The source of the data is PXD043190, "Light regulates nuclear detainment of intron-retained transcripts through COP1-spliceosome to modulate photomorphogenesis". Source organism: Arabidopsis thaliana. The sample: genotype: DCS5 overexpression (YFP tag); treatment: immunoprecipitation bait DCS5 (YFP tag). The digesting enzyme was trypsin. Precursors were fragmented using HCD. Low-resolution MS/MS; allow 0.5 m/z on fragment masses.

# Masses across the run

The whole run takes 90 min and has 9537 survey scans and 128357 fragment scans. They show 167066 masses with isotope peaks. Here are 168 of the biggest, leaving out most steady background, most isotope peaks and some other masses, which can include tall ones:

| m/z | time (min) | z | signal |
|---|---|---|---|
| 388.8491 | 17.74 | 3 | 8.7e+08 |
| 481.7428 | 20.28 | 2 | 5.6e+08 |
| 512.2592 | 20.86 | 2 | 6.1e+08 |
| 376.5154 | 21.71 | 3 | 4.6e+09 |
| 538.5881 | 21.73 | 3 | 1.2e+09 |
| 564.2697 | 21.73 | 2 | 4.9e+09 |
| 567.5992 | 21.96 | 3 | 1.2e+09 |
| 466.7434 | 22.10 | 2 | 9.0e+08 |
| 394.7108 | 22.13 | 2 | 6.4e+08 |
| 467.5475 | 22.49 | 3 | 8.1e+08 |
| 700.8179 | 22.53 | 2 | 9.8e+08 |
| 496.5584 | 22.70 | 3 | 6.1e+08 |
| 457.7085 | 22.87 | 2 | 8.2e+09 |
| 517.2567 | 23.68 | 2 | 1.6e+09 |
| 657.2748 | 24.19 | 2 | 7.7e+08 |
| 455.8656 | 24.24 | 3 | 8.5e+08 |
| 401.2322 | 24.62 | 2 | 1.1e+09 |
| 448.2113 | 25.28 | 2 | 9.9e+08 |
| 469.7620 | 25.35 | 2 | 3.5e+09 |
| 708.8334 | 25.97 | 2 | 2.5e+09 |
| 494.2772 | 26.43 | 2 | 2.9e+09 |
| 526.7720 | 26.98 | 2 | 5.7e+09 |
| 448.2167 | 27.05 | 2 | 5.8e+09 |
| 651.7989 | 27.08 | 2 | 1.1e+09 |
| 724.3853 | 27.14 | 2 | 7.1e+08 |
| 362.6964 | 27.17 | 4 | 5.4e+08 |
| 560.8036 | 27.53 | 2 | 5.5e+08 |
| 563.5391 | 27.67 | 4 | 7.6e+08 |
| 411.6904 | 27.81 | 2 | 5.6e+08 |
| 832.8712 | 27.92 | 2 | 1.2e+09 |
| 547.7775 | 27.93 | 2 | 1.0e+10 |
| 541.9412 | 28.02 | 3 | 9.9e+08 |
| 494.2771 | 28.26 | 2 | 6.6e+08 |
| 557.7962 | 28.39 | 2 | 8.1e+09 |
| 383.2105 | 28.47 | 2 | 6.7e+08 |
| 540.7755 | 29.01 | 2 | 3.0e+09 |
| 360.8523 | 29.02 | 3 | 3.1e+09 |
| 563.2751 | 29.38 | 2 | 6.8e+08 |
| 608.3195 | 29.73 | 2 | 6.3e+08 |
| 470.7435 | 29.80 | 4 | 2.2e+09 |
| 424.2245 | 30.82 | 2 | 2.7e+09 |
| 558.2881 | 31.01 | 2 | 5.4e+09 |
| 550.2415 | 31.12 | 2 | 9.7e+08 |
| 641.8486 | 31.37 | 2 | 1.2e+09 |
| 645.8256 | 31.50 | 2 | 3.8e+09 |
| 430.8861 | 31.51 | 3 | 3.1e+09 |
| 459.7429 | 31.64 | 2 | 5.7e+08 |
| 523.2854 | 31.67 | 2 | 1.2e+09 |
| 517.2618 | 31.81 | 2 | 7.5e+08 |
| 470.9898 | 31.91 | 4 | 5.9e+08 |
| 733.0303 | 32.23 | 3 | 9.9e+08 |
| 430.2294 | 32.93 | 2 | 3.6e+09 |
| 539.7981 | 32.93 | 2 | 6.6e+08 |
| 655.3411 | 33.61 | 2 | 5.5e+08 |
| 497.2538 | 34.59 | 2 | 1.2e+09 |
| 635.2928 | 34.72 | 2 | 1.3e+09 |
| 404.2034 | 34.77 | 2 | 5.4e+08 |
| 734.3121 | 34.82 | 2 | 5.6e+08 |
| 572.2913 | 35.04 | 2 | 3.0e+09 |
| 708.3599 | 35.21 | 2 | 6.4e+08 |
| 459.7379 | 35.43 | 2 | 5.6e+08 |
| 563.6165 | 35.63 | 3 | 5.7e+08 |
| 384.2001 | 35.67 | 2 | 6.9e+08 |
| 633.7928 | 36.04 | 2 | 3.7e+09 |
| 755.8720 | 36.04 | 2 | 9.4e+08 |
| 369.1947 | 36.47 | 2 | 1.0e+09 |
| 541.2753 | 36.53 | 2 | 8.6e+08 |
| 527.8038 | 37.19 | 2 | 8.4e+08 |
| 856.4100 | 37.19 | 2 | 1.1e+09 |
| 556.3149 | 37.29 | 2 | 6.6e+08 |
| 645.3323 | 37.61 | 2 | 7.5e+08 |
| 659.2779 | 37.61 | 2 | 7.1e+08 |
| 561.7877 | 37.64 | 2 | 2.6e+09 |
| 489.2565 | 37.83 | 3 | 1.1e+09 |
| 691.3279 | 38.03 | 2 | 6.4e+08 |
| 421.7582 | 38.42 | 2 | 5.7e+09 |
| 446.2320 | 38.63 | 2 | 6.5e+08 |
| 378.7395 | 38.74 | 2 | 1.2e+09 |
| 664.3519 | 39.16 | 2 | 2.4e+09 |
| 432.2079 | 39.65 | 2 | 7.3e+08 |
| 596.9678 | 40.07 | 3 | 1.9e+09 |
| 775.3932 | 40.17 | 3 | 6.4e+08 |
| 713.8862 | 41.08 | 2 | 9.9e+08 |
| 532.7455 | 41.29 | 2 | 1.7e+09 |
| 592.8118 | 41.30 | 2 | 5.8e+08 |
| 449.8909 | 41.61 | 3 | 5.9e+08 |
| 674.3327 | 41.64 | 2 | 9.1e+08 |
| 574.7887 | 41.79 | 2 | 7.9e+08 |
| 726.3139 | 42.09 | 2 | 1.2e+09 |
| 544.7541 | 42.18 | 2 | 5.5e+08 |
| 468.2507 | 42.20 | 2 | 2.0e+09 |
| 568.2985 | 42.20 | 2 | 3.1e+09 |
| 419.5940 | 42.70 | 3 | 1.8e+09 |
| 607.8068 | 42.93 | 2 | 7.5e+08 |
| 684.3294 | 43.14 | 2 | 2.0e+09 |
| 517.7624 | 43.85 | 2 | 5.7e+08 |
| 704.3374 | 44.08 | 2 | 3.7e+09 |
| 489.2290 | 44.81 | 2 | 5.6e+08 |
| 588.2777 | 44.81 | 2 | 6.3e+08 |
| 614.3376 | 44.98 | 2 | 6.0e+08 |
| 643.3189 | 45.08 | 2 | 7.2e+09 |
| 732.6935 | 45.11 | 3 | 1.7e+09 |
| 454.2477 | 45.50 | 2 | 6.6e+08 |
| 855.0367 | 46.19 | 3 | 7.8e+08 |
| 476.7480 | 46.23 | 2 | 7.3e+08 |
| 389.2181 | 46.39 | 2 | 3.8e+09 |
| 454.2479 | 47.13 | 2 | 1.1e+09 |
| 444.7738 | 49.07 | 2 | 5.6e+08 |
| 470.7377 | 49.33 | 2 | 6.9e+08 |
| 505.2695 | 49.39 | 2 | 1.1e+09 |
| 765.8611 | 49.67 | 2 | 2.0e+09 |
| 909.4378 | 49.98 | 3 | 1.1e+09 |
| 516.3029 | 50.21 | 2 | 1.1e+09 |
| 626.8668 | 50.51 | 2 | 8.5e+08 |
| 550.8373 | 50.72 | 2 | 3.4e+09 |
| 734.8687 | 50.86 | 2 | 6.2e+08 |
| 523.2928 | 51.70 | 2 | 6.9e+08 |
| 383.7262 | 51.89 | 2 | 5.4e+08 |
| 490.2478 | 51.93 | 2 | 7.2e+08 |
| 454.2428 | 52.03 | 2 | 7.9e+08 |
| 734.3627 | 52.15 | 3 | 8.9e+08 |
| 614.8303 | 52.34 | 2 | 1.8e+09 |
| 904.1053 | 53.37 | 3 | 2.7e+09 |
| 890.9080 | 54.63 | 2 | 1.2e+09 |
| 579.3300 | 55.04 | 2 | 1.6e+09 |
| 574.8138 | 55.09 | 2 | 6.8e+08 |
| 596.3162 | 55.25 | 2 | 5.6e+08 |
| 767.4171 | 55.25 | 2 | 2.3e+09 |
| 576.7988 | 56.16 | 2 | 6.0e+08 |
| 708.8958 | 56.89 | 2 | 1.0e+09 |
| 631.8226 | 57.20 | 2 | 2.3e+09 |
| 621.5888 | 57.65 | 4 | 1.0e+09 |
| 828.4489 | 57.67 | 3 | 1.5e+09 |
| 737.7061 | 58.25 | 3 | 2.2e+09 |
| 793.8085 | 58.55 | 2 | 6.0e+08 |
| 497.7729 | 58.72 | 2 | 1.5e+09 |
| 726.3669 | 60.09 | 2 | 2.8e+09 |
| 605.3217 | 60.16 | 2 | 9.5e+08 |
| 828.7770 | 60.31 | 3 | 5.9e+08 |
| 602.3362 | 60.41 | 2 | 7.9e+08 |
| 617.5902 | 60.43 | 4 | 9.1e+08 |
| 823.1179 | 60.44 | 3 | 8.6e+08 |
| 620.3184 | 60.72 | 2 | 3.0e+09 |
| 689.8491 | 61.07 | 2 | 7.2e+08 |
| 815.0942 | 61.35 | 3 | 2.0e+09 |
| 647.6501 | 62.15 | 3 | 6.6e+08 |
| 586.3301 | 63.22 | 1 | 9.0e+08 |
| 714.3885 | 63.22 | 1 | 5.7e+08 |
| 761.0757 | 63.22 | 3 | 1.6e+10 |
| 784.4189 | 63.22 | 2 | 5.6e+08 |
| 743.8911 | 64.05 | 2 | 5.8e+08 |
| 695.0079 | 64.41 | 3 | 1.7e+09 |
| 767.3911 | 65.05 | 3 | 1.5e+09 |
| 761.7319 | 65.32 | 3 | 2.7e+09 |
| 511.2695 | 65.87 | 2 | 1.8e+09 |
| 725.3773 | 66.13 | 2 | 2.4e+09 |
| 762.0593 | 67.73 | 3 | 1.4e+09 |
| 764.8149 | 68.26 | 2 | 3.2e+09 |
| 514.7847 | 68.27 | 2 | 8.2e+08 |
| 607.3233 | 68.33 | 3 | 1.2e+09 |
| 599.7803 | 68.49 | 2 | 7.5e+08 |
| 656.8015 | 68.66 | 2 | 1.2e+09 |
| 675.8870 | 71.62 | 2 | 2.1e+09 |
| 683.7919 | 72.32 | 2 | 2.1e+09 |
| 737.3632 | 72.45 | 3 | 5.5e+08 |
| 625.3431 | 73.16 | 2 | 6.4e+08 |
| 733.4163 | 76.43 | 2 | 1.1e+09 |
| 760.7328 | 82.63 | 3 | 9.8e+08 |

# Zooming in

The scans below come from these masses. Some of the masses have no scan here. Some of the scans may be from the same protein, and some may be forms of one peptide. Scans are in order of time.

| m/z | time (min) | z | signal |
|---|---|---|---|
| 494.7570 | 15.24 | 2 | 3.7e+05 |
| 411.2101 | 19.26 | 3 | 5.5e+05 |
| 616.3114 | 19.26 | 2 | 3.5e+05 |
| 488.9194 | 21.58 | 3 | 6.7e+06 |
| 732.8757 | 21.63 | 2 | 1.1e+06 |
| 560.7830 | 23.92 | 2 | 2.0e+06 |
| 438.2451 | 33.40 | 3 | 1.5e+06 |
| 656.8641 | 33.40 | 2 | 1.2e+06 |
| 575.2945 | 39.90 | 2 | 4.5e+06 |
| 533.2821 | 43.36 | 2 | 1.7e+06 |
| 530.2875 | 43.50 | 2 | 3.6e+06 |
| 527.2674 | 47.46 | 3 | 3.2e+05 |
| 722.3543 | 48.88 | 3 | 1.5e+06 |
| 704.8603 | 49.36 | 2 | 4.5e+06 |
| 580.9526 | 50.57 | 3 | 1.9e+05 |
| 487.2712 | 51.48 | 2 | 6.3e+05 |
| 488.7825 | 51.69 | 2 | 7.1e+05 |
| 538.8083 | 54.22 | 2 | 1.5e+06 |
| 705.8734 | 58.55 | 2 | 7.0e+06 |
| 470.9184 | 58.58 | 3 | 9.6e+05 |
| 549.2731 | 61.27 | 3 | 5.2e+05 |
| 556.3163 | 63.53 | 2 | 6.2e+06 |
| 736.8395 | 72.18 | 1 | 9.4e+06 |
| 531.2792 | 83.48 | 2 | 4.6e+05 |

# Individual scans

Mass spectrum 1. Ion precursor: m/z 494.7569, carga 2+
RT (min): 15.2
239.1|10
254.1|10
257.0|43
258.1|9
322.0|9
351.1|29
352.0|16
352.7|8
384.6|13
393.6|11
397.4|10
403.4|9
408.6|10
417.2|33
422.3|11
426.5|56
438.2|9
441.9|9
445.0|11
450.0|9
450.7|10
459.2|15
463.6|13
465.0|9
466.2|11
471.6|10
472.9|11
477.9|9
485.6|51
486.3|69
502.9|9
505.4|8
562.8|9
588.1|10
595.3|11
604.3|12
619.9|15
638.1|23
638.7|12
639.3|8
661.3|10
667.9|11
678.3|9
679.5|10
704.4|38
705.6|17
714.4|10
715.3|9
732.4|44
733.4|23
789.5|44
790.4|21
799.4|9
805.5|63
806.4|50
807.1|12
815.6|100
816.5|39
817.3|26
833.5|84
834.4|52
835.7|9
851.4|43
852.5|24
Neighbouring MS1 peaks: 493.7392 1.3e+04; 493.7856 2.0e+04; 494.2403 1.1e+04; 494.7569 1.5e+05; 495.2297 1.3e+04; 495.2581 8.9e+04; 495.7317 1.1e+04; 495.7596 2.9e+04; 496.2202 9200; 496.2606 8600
Peptide candidates:
#1 HGRPGVGATH, probability 0.99
Interpreted peaks: 257.0 y2, 851.4 y9, 426.5 y9++, 351.1 b3, 604.3 b6, 661.3 b7, 732.4 b8, 833.5 b9, 239.1 y2-H2O, 417.2 b9++ or y9-H2O++, 485.6 precursor-H2O++, 733.4 b8 M+1, 834.4 b9 M+1, 852.5 y9 M+1

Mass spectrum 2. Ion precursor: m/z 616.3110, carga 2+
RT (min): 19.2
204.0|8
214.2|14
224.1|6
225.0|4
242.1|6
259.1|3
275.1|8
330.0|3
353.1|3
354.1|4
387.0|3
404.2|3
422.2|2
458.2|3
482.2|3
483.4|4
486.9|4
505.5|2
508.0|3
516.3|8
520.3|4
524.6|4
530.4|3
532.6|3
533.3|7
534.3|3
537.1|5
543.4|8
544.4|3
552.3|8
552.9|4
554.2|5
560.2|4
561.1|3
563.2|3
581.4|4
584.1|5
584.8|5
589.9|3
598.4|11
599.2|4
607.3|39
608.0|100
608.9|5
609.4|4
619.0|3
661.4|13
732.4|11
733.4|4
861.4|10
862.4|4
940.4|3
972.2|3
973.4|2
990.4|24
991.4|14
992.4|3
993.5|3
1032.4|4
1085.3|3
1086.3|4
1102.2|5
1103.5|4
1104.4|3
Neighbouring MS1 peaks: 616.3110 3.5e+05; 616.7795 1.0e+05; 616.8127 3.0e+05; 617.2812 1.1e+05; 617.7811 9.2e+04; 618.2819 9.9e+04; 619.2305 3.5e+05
Peptide candidates:
#1 QLEEAKEEAGK, probability 0.99
Interpreted peaks: 204.0 y2, 275.1 y3, 404.2 y4, 533.3 y5, 661.4 y6, 732.4 y7, 861.4 y8, 990.4 y9, 1103.5 y10, 242.1 b2, 516.3 y5-NH3, 224.1 b2-H2O, 354.1 b3-NH3, 482.2 b4-H2O, 554.2 b5-NH3, 940.4 b8-NH3, 214.2 a2, 543.4 b10++ or y10-H2O++, 607.3 precursor-H2O++, 534.3 y5 M+1, 733.4 y7 M+1, 862.4 y8 M+1, 991.4 y9 M+1, 1104.4 y10 M+1

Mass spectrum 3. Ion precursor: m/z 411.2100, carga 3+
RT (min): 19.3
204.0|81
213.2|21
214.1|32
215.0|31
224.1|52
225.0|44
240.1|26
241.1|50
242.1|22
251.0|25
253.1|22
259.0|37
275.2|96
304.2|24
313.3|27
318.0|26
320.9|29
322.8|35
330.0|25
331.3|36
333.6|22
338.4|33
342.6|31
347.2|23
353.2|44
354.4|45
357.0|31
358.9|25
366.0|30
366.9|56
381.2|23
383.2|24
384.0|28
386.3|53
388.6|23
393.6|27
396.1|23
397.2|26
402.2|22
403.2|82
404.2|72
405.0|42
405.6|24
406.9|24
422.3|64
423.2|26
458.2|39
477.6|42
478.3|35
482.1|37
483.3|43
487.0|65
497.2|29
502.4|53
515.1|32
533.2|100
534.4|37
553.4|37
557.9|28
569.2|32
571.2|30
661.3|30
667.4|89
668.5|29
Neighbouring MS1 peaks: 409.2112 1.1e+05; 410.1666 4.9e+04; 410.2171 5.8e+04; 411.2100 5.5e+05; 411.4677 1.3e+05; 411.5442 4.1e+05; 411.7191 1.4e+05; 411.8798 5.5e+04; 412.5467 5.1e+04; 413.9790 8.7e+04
The same neutral mass as scan 2, at another charge and at about the same time. The peaks in common include scan 2's y2, y3, y5 and y6.
Peptide candidates:
#1 QLEEAKEEAGK, probability 0.99
Interpreted peaks: 204.0 y2, 275.2 y3, 533.2 y5, 661.3 y6, 331.3 y6++, 366.9 y7++, 571.2 b5, 214.1 a2

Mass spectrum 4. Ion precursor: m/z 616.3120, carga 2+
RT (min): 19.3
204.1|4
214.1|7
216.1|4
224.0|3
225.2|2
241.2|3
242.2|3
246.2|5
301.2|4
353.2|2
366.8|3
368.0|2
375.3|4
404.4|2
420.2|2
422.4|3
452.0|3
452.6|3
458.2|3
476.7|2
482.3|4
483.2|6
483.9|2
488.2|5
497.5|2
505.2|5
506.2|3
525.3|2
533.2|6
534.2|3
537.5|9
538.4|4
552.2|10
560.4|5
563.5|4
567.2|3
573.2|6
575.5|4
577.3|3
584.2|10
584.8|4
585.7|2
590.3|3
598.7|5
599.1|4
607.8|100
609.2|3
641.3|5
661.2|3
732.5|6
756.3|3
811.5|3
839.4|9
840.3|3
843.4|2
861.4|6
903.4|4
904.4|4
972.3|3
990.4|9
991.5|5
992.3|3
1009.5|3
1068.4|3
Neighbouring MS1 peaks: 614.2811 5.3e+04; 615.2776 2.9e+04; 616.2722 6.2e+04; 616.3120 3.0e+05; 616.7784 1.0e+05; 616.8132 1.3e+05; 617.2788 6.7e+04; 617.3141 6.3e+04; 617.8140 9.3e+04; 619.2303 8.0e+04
Same neutral mass as scan 3, at another charge and at about the same time. The peaks in common include that scan's y2, y5 and y6.
Peptide candidates:
#1 QLEEAKEEAGK, probability 0.99
Interpreted peaks: 204.1 y2, 533.2 y5, 661.2 y6, 861.4 y8, 990.4 y9, 552.2 y10++, 242.2 b2, 843.4 y8-H2O, 972.3 y9-H2O, 224.0 b2-H2O, 353.2 b3-H2O, 483.2 b4-NH3, 1068.4 b10-NH3, 214.1 a2, 991.5 y9 M+1

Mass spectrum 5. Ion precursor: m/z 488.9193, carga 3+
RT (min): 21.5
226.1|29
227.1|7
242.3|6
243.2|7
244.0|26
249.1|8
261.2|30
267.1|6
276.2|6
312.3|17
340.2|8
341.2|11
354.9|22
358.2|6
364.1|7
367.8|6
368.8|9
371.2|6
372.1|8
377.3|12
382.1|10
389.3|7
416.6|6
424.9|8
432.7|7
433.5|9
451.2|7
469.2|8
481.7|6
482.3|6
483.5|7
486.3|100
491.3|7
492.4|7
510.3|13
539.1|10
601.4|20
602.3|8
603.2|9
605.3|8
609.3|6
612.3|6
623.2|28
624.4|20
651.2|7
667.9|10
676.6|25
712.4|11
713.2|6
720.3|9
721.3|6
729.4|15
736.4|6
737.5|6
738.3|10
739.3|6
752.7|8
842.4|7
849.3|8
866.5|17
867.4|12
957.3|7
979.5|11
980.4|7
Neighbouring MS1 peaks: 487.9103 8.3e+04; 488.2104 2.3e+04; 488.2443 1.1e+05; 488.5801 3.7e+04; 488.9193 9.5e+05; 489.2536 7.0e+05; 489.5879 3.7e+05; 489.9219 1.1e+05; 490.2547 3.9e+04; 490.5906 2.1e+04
Peptide candidates:
#1 IKEHDLQDPQNK, probability 0.99
Interpreted peaks: 261.2 y2, 389.3 y3, 486.3 y4, 601.4 y5, 729.4 y6, 842.4 y7, 612.3 y10++, 676.6 y11++, 242.3 b2, 623.2 b5, 312.3 b5++, 736.4 b6, 368.8 b6++, 432.7 b7++, 979.5 b8, 243.2 y2-H2O, 469.2 y4-NH3, 712.4 y6-NH3, 491.3 b4-NH3, 605.3 b5-H2O, 539.1 b9++ or y9-H2O++, 603.2 y10-H2O++ or b10++, 602.3 y5 M+1, 713.2 y6-NH3 M+1, 980.4 b8 M+1

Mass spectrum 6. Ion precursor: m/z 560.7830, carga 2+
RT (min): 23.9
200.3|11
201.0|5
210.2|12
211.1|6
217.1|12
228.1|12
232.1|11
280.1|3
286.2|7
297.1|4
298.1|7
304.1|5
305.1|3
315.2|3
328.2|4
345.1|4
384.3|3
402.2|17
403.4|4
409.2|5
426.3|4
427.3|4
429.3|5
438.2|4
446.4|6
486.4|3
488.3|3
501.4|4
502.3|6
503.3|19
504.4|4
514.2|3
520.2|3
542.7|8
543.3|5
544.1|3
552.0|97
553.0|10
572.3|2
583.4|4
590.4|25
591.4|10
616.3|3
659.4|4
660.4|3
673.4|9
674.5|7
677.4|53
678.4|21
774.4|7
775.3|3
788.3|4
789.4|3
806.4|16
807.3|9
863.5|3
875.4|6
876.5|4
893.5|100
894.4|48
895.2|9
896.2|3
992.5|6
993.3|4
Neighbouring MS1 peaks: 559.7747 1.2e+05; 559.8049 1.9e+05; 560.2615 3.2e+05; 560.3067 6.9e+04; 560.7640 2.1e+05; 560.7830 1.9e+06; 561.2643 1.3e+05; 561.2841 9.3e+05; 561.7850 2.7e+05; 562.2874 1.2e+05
Peptide candidates:
#1 QVSESSGTIGR, probability 0.99
Interpreted peaks: 232.1 y2, 446.4 y4, 503.3 y5, 590.4 y6, 677.4 y7, 806.4 y8, 893.5 y9, 992.5 y10, 228.1 b2, 315.2 b3, 328.2 y3-NH3, 429.3 y4-NH3, 572.3 y6-H2O, 659.4 y7-H2O, 788.3 y8-H2O, 875.4 y9-H2O, 210.2 b2-H2O, 297.1 b3-H2O, 298.1 b3-NH3, 426.3 b4-H2O, 427.3 b4-NH3, 514.2 b5-NH3, 552.0 precursor-H2O++, 504.4 y5 M+1, 591.4 y6 M+1, 678.4 y7 M+1, 807.3 y8 M+1, 894.4 y9 M+1, 993.3 y10 M+1

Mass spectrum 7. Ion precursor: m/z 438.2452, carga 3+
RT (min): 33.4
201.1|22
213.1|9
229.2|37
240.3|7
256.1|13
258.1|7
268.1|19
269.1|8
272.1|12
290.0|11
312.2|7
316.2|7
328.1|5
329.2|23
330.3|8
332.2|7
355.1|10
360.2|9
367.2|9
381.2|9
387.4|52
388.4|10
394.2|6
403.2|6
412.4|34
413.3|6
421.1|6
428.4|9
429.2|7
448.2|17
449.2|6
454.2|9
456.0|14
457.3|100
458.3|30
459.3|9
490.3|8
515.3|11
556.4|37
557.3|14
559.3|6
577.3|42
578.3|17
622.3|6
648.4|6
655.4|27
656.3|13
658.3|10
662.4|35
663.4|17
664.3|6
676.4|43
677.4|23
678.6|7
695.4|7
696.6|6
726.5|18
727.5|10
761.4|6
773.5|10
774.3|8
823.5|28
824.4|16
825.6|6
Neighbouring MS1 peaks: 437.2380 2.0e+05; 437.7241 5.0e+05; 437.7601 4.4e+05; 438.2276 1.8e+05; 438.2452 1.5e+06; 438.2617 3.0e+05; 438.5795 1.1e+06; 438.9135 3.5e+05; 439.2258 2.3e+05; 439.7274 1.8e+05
Peptide candidates:
#1 SSDLSPAVVPGRK, probability 0.99
Interpreted peaks: 360.2 y3, 457.3 y4, 229.2 y4++, 556.4 y5, 655.4 y6, 328.1 y6++, 726.5 y7, 823.5 y8, 412.4 y8++, 456.0 y9++, 290.0 b3, 490.3 b5, 658.3 b7, 272.1 b3-H2O, 458.3 y4 M+1, 557.3 y5 M+1, 656.3 y6 M+1, 727.5 y7 M+1, 824.4 y8 M+1

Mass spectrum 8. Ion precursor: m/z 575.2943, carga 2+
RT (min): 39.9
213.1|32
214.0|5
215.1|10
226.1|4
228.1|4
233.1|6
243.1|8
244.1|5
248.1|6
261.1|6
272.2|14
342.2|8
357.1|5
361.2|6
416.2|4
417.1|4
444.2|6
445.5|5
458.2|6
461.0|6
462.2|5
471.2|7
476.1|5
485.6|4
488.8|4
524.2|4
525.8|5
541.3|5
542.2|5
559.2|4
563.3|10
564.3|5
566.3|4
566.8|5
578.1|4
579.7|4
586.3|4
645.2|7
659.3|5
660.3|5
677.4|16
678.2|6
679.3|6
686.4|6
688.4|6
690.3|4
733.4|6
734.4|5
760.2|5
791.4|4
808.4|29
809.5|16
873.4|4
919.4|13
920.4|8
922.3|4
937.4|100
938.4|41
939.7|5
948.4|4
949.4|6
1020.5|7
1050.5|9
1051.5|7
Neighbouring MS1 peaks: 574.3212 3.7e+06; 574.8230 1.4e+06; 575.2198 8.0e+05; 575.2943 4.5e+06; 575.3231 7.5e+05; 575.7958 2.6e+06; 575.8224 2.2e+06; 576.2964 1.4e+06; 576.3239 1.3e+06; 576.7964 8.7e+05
Peptide candidates:
#1 VIEMNSDLTK, probability 0.99
Interpreted peaks: 248.1 y2, 361.2 y3, 563.3 y5, 677.4 y6, 808.4 y7, 937.4 y8, 1050.5 y9, 213.1 b2, 342.2 b3, 659.3 y6-H2O, 791.4 y7-NH3, 919.4 y8-H2O, 564.3 y5 M+1, 809.5 y7 M+1, 938.4 y8 M+1, 1051.5 y9 M+1

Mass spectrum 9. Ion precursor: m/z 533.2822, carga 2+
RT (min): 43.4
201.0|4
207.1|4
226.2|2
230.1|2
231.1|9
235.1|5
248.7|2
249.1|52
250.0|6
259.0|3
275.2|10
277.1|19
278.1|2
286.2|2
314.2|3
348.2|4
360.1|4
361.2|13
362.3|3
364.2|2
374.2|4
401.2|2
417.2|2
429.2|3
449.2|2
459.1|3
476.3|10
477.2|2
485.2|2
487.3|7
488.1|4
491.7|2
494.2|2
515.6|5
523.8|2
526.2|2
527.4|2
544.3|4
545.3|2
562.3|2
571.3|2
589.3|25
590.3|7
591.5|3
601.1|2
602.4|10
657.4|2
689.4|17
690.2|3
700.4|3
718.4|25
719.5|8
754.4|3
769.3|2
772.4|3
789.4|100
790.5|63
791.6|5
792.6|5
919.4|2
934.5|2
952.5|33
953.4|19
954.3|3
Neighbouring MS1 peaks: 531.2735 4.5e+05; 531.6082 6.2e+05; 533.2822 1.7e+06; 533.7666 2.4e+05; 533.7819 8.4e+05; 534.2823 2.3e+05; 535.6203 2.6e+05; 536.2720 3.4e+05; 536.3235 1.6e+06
Peptide candidates:
#1 IYAELDSVR, probability 0.99
Interpreted peaks: 361.2 y3, 476.3 y4, 589.3 y5, 718.4 y6, 789.4 y7, 952.5 y8, 277.1 b2, 348.2 b3, 571.3 y5-H2O, 700.4 y6-H2O, 772.4 y7-NH3, 934.5 y8-H2O, 259.0 b2-H2O, 249.1 a2, 562.3 a5, 362.3 y3 M+1, 719.5 y6 M+1, 790.5 y7 M+1, 953.4 y8 M+1

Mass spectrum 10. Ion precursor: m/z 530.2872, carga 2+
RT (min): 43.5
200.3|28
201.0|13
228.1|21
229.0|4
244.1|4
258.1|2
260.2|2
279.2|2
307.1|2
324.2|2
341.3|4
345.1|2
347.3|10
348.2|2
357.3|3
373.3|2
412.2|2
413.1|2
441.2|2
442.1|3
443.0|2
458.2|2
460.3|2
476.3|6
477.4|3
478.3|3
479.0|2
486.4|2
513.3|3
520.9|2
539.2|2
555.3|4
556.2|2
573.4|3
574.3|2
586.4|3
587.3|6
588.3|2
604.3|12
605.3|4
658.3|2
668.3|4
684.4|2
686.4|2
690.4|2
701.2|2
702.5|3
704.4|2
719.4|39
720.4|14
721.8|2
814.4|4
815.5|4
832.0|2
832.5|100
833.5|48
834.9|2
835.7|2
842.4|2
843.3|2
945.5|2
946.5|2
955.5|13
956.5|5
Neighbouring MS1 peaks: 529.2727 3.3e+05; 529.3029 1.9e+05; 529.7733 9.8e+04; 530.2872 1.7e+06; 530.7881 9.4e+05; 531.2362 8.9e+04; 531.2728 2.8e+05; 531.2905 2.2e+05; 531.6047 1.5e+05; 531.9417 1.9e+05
Peptide candidates:
#1 NILDQESLK, probability 0.99
Interpreted peaks: 260.2 y2, 347.3 y3, 476.3 y4, 604.3 y5, 719.4 y6, 832.5 y7, 945.5 y8, 228.1 b2, 341.3 b3, 458.2 y4-H2O, 586.4 y5-H2O, 587.3 y5-NH3, 814.4 y7-H2O, 815.5 y7-NH3, 200.3 a2, 588.3 y5-NH3 M+1, 605.3 y5 M+1, 720.4 y6 M+1, 833.5 y7 M+1

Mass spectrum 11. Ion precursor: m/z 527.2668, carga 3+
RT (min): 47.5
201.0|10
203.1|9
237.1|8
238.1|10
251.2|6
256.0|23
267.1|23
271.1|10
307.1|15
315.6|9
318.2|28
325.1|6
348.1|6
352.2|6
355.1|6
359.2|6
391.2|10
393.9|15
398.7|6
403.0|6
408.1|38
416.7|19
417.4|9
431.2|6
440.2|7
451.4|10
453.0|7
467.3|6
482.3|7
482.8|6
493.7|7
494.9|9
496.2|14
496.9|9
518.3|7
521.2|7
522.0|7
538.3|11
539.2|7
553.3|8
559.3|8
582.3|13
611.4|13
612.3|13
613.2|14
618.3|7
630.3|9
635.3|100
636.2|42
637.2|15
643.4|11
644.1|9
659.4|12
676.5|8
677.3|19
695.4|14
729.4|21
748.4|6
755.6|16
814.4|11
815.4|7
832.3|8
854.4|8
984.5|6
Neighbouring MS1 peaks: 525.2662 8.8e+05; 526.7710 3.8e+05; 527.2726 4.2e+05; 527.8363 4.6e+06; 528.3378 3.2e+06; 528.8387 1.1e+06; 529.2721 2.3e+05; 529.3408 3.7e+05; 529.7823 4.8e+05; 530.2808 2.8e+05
Peptide candidates:
#1 EVHDLTHLPFSER, probability 0.99
Interpreted peaks: 391.2 y3, 538.3 y4, 635.3 y5, 318.2 y5++, 748.4 y6, 493.7 y8++, 676.5 y11++, 451.4 y11+++, 695.4 b6, 832.3 b7, 416.7 b7++, 522.0 b9++, 618.3 y5-NH3, 814.4 b7-H2O, 201.0 a2, 636.2 y5 M+1, 815.4 b7-H2O M+1

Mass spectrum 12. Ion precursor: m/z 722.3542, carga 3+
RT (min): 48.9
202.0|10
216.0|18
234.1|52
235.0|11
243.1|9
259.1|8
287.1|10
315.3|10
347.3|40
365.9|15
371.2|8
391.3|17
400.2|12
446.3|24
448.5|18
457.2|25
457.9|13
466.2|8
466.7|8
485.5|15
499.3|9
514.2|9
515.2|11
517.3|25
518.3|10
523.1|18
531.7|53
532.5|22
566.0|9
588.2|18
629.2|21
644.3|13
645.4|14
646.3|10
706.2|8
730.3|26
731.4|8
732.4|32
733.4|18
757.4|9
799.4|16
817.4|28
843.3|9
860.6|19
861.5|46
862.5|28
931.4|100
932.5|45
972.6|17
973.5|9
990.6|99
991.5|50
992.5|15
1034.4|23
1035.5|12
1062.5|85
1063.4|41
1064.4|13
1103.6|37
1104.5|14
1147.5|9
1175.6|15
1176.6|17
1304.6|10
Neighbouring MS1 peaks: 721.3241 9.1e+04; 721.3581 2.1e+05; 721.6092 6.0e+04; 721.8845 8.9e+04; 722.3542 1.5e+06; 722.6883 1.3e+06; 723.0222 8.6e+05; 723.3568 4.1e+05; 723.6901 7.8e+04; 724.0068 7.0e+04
Peptide candidates:
#1 RVDNSGTSNMIEESQAVISK, probability 0.99
Interpreted peaks: 234.1 y2, 347.3 y3, 446.3 y4, 517.3 y5, 645.4 y6, 732.4 y7, 861.5 y8, 990.6 y9, 1103.6 y10, 371.2 b3, 243.1 b4++, 629.2 b6, 315.3 b6++, 730.3 b7, 365.9 b7++, 817.4 b8, 931.4 b9, 466.2 b9++, 1062.5 b10, 531.7 b10++, 1175.6 b11, 588.2 b11++, 1304.6 b12, 860.6 b16++, 799.4 b8-H2O, 518.3 y5 M+1, 731.4 b7 M+1, 733.4 y7 M+1, 862.5 y8 M+1, 932.5 b9 M+1, 991.5 y9 M+1, 1063.4 b10 M+1, 1104.5 y10 M+1

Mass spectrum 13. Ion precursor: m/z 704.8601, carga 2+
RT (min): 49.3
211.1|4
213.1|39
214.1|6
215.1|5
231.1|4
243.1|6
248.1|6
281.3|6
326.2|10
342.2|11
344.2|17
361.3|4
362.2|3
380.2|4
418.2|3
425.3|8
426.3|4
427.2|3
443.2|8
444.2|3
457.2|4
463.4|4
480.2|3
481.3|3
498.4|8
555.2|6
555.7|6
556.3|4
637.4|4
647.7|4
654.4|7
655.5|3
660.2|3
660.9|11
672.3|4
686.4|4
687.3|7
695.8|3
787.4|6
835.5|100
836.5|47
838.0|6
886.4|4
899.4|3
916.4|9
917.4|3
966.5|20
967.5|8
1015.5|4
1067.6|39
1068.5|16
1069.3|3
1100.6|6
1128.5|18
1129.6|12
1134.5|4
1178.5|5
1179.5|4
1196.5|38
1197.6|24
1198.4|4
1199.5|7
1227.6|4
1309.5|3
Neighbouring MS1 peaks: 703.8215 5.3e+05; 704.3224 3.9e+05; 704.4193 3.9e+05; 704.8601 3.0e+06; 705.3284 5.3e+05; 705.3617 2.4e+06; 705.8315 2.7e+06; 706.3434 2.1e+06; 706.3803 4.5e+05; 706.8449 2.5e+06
Peptide candidates:
#1 VLETMPTRAEVY, probability 0.99
Interpreted peaks: 281.3 y2, 481.3 y4, 637.4 y5, 835.5 y7, 418.2 y7++, 966.5 y8, 1067.6 y9, 1196.5 y10, 213.1 b2, 342.2 b3, 443.2 b4, 1128.5 b10, 1227.6 b11, 1178.5 y10-H2O, 425.3 b4-H2O, 1100.6 a10, 695.8 precursor-H2O++, 444.2 b4 M+1, 836.5 y7 M+1, 967.5 y8 M+1, 1068.5 y9 M+1, 1129.6 b10 M+1, 1197.6 y10 M+1

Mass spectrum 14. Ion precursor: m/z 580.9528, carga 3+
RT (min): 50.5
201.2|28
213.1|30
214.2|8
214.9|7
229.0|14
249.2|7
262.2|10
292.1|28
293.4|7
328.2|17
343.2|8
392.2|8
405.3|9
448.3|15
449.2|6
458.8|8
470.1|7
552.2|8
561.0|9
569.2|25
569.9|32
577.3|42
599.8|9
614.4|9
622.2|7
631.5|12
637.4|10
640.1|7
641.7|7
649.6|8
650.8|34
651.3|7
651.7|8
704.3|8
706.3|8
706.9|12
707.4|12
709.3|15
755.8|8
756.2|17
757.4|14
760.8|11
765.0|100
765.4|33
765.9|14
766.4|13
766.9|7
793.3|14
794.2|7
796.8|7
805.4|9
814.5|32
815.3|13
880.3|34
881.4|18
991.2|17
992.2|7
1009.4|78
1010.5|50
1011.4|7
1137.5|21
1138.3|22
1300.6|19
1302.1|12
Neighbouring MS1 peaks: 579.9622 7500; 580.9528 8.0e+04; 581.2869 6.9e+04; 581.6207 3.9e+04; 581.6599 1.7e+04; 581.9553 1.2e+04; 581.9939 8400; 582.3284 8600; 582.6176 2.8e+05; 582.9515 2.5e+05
Peptide candidates:
#1 LVDLYKESSEEWSR, probability 0.99
Interpreted peaks: 262.2 y2, 448.3 y3, 577.3 y4, 706.3 y5, 793.3 y6, 880.3 y7, 1009.4 y8, 1137.5 y9, 569.2 y9++, 1300.6 y10, 650.8 y10++, 707.4 y11++, 765.0 y12++, 814.5 y13++, 213.1 b2, 328.2 b3, 641.7 y10-H2O++, 755.8 y12-H2O++, 805.4 y13-H2O++, 794.2 y6 M+1, 881.4 y7 M+1, 1010.5 y8 M+1

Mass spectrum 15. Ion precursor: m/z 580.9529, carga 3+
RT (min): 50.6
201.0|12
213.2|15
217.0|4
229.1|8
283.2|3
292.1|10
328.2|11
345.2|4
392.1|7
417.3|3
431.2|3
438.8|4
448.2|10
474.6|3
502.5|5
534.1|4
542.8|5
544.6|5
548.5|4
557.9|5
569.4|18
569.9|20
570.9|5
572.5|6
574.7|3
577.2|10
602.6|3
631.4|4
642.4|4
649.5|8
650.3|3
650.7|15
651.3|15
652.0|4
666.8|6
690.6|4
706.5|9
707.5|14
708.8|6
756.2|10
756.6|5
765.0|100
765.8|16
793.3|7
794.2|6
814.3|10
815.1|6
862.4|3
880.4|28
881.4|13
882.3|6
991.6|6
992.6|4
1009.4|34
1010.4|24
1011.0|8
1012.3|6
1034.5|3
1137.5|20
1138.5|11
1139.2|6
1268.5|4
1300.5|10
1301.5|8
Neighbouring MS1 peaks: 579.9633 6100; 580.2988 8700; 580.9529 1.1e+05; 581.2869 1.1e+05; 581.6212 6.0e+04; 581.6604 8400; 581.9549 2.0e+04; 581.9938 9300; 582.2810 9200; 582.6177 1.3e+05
Same precursor as scan 14 and at about the same time. Shared peaks include that scan's y8, y9, y9++, y10, y10++, y11++, y12++ and y13++.
Peptide candidates:
#1 LVDLYKESSEEWSR, probability 0.99
Interpreted peaks: 448.2 y3, 577.2 y4, 793.3 y6, 880.4 y7, 1009.4 y8, 1137.5 y9, 569.4 y9++, 1300.5 y10, 650.7 y10++, 707.5 y11++, 765.0 y12++, 814.3 y13++, 213.2 b2, 328.2 b3, 862.4 y7-H2O, 881.4 y7 M+1, 1010.4 y8 M+1, 1138.5 y9 M+1, 1301.5 y10 M+1

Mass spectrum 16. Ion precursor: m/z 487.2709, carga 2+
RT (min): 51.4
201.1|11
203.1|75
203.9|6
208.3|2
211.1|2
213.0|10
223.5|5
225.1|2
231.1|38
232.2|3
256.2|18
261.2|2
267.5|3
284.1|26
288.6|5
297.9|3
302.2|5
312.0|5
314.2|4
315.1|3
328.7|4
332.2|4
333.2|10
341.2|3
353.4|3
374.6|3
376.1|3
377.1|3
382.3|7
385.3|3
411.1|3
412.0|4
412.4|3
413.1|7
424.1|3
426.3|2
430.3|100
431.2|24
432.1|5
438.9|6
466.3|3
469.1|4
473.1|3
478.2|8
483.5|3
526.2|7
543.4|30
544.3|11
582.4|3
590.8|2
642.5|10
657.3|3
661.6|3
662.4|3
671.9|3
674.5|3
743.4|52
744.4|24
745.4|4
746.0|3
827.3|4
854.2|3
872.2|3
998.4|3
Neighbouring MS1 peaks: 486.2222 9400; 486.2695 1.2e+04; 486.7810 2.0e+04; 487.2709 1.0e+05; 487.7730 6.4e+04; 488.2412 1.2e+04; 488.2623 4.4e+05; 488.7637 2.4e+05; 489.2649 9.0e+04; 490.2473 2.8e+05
Peptide candidates:
#1 TETVLPWK, probability 0.99
Interpreted peaks: 333.2 y2, 430.3 y3, 543.4 y4, 642.5 y5, 743.4 y6, 231.1 b2, 332.2 b3, 431.2 b4, 544.3 b5, 213.0 b2-H2O, 314.2 b3-H2O, 203.1 a2, 432.1 b4 M+1, 744.4 y6 M+1

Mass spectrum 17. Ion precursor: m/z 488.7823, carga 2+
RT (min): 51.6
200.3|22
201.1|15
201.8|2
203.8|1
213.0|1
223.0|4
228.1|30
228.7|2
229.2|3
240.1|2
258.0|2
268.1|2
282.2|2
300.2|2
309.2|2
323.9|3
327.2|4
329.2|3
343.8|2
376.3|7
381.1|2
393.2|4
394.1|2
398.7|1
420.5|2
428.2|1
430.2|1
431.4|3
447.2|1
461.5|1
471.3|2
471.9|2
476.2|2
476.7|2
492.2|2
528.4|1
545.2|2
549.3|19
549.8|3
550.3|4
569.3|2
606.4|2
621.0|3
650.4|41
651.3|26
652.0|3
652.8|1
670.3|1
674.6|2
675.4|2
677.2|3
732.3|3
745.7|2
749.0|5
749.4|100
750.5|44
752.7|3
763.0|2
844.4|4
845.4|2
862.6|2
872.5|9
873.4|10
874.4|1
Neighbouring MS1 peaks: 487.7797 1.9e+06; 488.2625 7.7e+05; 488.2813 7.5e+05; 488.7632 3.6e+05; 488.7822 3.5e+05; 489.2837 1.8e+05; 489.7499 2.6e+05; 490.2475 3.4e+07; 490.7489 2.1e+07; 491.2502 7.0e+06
Peptide candidates:
#1 NIVTGVFAR, probability 0.99
Interpreted peaks: 393.2 y3, 492.2 y4, 549.3 y5, 650.4 y6, 749.4 y7, 862.6 y8, 228.1 b2, 327.2 b3, 844.4 y8-H2O, 200.3 a2, 750.5 y7 M+1, 845.4 y8-H2O M+1

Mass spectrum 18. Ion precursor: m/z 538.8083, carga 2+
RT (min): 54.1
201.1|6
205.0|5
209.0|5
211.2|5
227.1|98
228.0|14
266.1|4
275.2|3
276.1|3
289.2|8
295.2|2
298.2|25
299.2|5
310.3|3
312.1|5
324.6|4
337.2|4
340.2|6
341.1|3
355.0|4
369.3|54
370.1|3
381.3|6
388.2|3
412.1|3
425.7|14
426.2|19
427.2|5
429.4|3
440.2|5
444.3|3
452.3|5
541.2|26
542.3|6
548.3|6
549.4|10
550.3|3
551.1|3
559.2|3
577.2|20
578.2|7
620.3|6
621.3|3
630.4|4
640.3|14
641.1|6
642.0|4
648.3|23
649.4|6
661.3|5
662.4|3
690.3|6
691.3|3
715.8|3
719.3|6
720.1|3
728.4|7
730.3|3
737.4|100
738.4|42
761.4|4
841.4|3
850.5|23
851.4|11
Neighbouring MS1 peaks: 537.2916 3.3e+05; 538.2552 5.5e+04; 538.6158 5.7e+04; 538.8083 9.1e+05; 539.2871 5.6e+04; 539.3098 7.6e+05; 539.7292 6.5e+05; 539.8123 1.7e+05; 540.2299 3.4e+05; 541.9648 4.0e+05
Peptide candidates:
#1 LLLPVDGAHAA, probability 0.99
Interpreted peaks: 298.2 y3, 369.3 y4, 426.2 y5, 541.2 y6, 640.3 y7, 737.4 y8, 850.5 y9, 425.7 y9++, 227.1 b2, 340.2 b3, 761.4 b8-H2O, 370.1 y4 M+1, 427.2 y5 M+1, 542.3 y6 M+1, 641.1 y7 M+1, 738.4 y8 M+1, 851.4 y9 M+1

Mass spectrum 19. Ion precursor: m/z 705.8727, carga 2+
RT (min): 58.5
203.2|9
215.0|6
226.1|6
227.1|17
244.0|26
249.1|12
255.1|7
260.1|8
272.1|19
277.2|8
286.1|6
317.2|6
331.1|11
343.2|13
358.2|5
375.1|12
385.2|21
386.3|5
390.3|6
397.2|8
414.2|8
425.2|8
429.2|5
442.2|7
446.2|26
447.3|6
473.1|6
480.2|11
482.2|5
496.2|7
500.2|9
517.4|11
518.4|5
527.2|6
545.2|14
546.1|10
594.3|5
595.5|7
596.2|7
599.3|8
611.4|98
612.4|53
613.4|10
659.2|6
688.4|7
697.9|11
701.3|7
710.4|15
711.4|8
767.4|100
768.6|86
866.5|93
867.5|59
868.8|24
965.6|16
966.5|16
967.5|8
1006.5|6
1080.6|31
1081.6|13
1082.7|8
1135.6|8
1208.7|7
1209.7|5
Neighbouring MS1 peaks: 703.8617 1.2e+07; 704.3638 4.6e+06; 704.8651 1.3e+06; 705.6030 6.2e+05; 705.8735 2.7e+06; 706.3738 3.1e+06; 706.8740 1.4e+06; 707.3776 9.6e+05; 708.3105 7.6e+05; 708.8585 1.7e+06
Peptide candidates:
#1 AMQDVVGVPEIPR, probability 0.99
Interpreted peaks: 272.1 y2, 385.2 y3, 611.4 y5, 710.4 y6, 767.4 y7, 866.5 y8, 965.6 y9, 1080.6 y10, 203.2 b2, 331.1 b3, 446.2 b4, 545.2 b5, 701.3 b7, 255.1 y2-NH3, 496.2 y4-H2O, 594.3 y5-NH3, 429.2 b4-NH3, 527.2 b5-H2O, 386.3 y3 M+1, 447.3 b4 M+1, 711.4 y6 M+1, 867.5 y8 M+1, 1081.6 y10 M+1

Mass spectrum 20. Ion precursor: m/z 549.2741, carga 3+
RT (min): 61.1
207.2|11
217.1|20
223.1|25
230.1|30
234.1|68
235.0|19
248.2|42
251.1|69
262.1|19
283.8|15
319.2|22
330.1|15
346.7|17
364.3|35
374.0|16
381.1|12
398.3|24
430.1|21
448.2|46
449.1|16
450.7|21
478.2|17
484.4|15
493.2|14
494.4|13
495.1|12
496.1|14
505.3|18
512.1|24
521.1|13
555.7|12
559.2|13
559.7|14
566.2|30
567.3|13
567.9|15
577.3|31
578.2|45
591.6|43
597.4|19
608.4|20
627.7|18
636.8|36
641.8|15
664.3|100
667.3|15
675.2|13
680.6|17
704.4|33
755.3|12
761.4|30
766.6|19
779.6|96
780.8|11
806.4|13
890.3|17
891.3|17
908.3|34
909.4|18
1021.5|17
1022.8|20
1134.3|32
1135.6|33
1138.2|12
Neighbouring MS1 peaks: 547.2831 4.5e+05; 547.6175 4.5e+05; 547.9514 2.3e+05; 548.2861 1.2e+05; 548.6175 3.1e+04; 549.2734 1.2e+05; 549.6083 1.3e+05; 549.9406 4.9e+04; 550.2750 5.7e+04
Peptide candidates:
#1 NFLHLLEDSEEATK, probability 0.99
Interpreted peaks: 248.2 y2, 319.2 y3, 448.2 y4, 577.3 y5, 664.3 y6, 908.3 y8, 1021.5 y9, 567.9 y10++, 636.8 y11++, 766.6 y13++, 262.1 b2, 230.1 y2-H2O, 234.1 a2, 449.1 y4 M+1, 909.4 y8 M+1

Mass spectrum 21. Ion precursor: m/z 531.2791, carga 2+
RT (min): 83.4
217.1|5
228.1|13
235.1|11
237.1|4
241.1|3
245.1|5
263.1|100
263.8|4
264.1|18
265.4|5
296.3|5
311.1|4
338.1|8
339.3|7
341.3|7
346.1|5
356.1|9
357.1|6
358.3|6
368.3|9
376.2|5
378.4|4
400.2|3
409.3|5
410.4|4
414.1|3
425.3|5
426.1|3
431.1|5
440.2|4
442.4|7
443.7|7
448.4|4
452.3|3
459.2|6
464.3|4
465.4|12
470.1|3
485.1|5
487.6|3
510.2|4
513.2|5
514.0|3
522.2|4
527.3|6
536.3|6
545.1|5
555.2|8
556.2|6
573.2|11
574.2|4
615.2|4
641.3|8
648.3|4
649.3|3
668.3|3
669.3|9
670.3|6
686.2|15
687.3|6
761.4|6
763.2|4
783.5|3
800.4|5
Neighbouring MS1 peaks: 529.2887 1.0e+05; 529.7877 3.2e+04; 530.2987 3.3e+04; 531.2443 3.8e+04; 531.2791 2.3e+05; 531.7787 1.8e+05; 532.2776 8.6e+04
Peptide candidates:
#1 TDELNLIPF, probability 0.99
Interpreted peaks: 263.1 y2, 376.2 y3, 217.1 b2, 346.1 b3, 459.2 b4, 573.2 b5, 686.2 b6, 555.2 b5-H2O, 668.3 b6-H2O, 669.3 b6-NH3, 574.2 b5 M+1, 687.3 b6 M+1

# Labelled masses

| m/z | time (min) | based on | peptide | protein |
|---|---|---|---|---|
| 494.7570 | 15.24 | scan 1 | HGRPGVGATH | RPS15A (or a close relative) |
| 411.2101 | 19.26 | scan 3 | QLEEAKEEAGK | NUA |
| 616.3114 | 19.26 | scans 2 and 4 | QLEEAKEEAGK | NUA |
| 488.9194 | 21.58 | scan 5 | IKEHDLQDPQNK | hypothetical protein (A0A178UX40) |
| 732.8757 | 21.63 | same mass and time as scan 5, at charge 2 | IKEHDLQDPQNK | hypothetical protein (A0A178UX40) |
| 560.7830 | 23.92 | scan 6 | QVSESSGTIGR | SEC10b (or a close relative) |
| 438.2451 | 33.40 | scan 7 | SSDLSPAVVPGRK | NUA |
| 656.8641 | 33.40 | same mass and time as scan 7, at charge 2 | SSDLSPAVVPGRK | NUA |
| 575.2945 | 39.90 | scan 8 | VIEMNSDLTK | VIPP1 |
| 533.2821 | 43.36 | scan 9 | IYAELDSVR | NUA |
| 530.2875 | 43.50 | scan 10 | NILDQESLK | GET3A |
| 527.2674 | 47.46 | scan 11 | EVHDLTHLPFSER | AHASS1 |
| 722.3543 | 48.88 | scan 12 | RVDNSGTSNMIEESQAVISK | NUA |
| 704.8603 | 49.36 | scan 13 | VLETMPTRAEVY | RPL10 |
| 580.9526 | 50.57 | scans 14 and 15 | LVDLYKESSEEWSR | NUA |
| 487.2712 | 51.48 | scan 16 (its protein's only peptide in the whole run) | TETVLPWK | YqaJ viral recombinase domain-containing protein (A0A178WQM0) (rests on one peptide) |
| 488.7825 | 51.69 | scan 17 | NIVTGVFAR | AHASS1 |
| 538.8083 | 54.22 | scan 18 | LLLPVDGAHAA | SEC10b (or a close relative) |
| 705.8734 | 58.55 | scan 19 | AMQDVVGVPEIPR | hypothetical protein (A0A178UX40) |
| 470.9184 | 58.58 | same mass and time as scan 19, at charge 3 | AMQDVVGVPEIPR | hypothetical protein (A0A178UX40) |
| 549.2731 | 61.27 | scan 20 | NFLHLLEDSEEATK | NUA |
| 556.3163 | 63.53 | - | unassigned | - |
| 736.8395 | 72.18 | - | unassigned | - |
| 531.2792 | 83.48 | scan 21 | TDELNLIPF | NUA |

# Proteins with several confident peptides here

- Scans 2, 3, 4, 7, 9, 12, 14, 15, 20 and 21: 7 peptides of Nuclear-pore anchor (NUA, A4GSN8). These scans cover residues 32-40, 285-298, 359-367, 373-392, 659-685 and 1470-1480 of its 2093 residues.
- Scans 5 and 19: 2 peptides of hypothetical protein (At4g34290, A0A178UX40). These scans cover residues 77-89 and 100-111 of its 144 residues.
- Scans 6 and 18: 2 peptides of Exocyst complex component SEC10b (SEC10b, X5JB51). These scans cover residues 473-483 and 622-632 of its 829 residues. Each could also come from a close relative.
- Scans 11 and 17: 2 peptides of Acetolactate synthase small subunit 1, chloroplastic (AHASS1, Q93YZ7). These scans cover residues 334-342 and 389-401 of its 491 residues.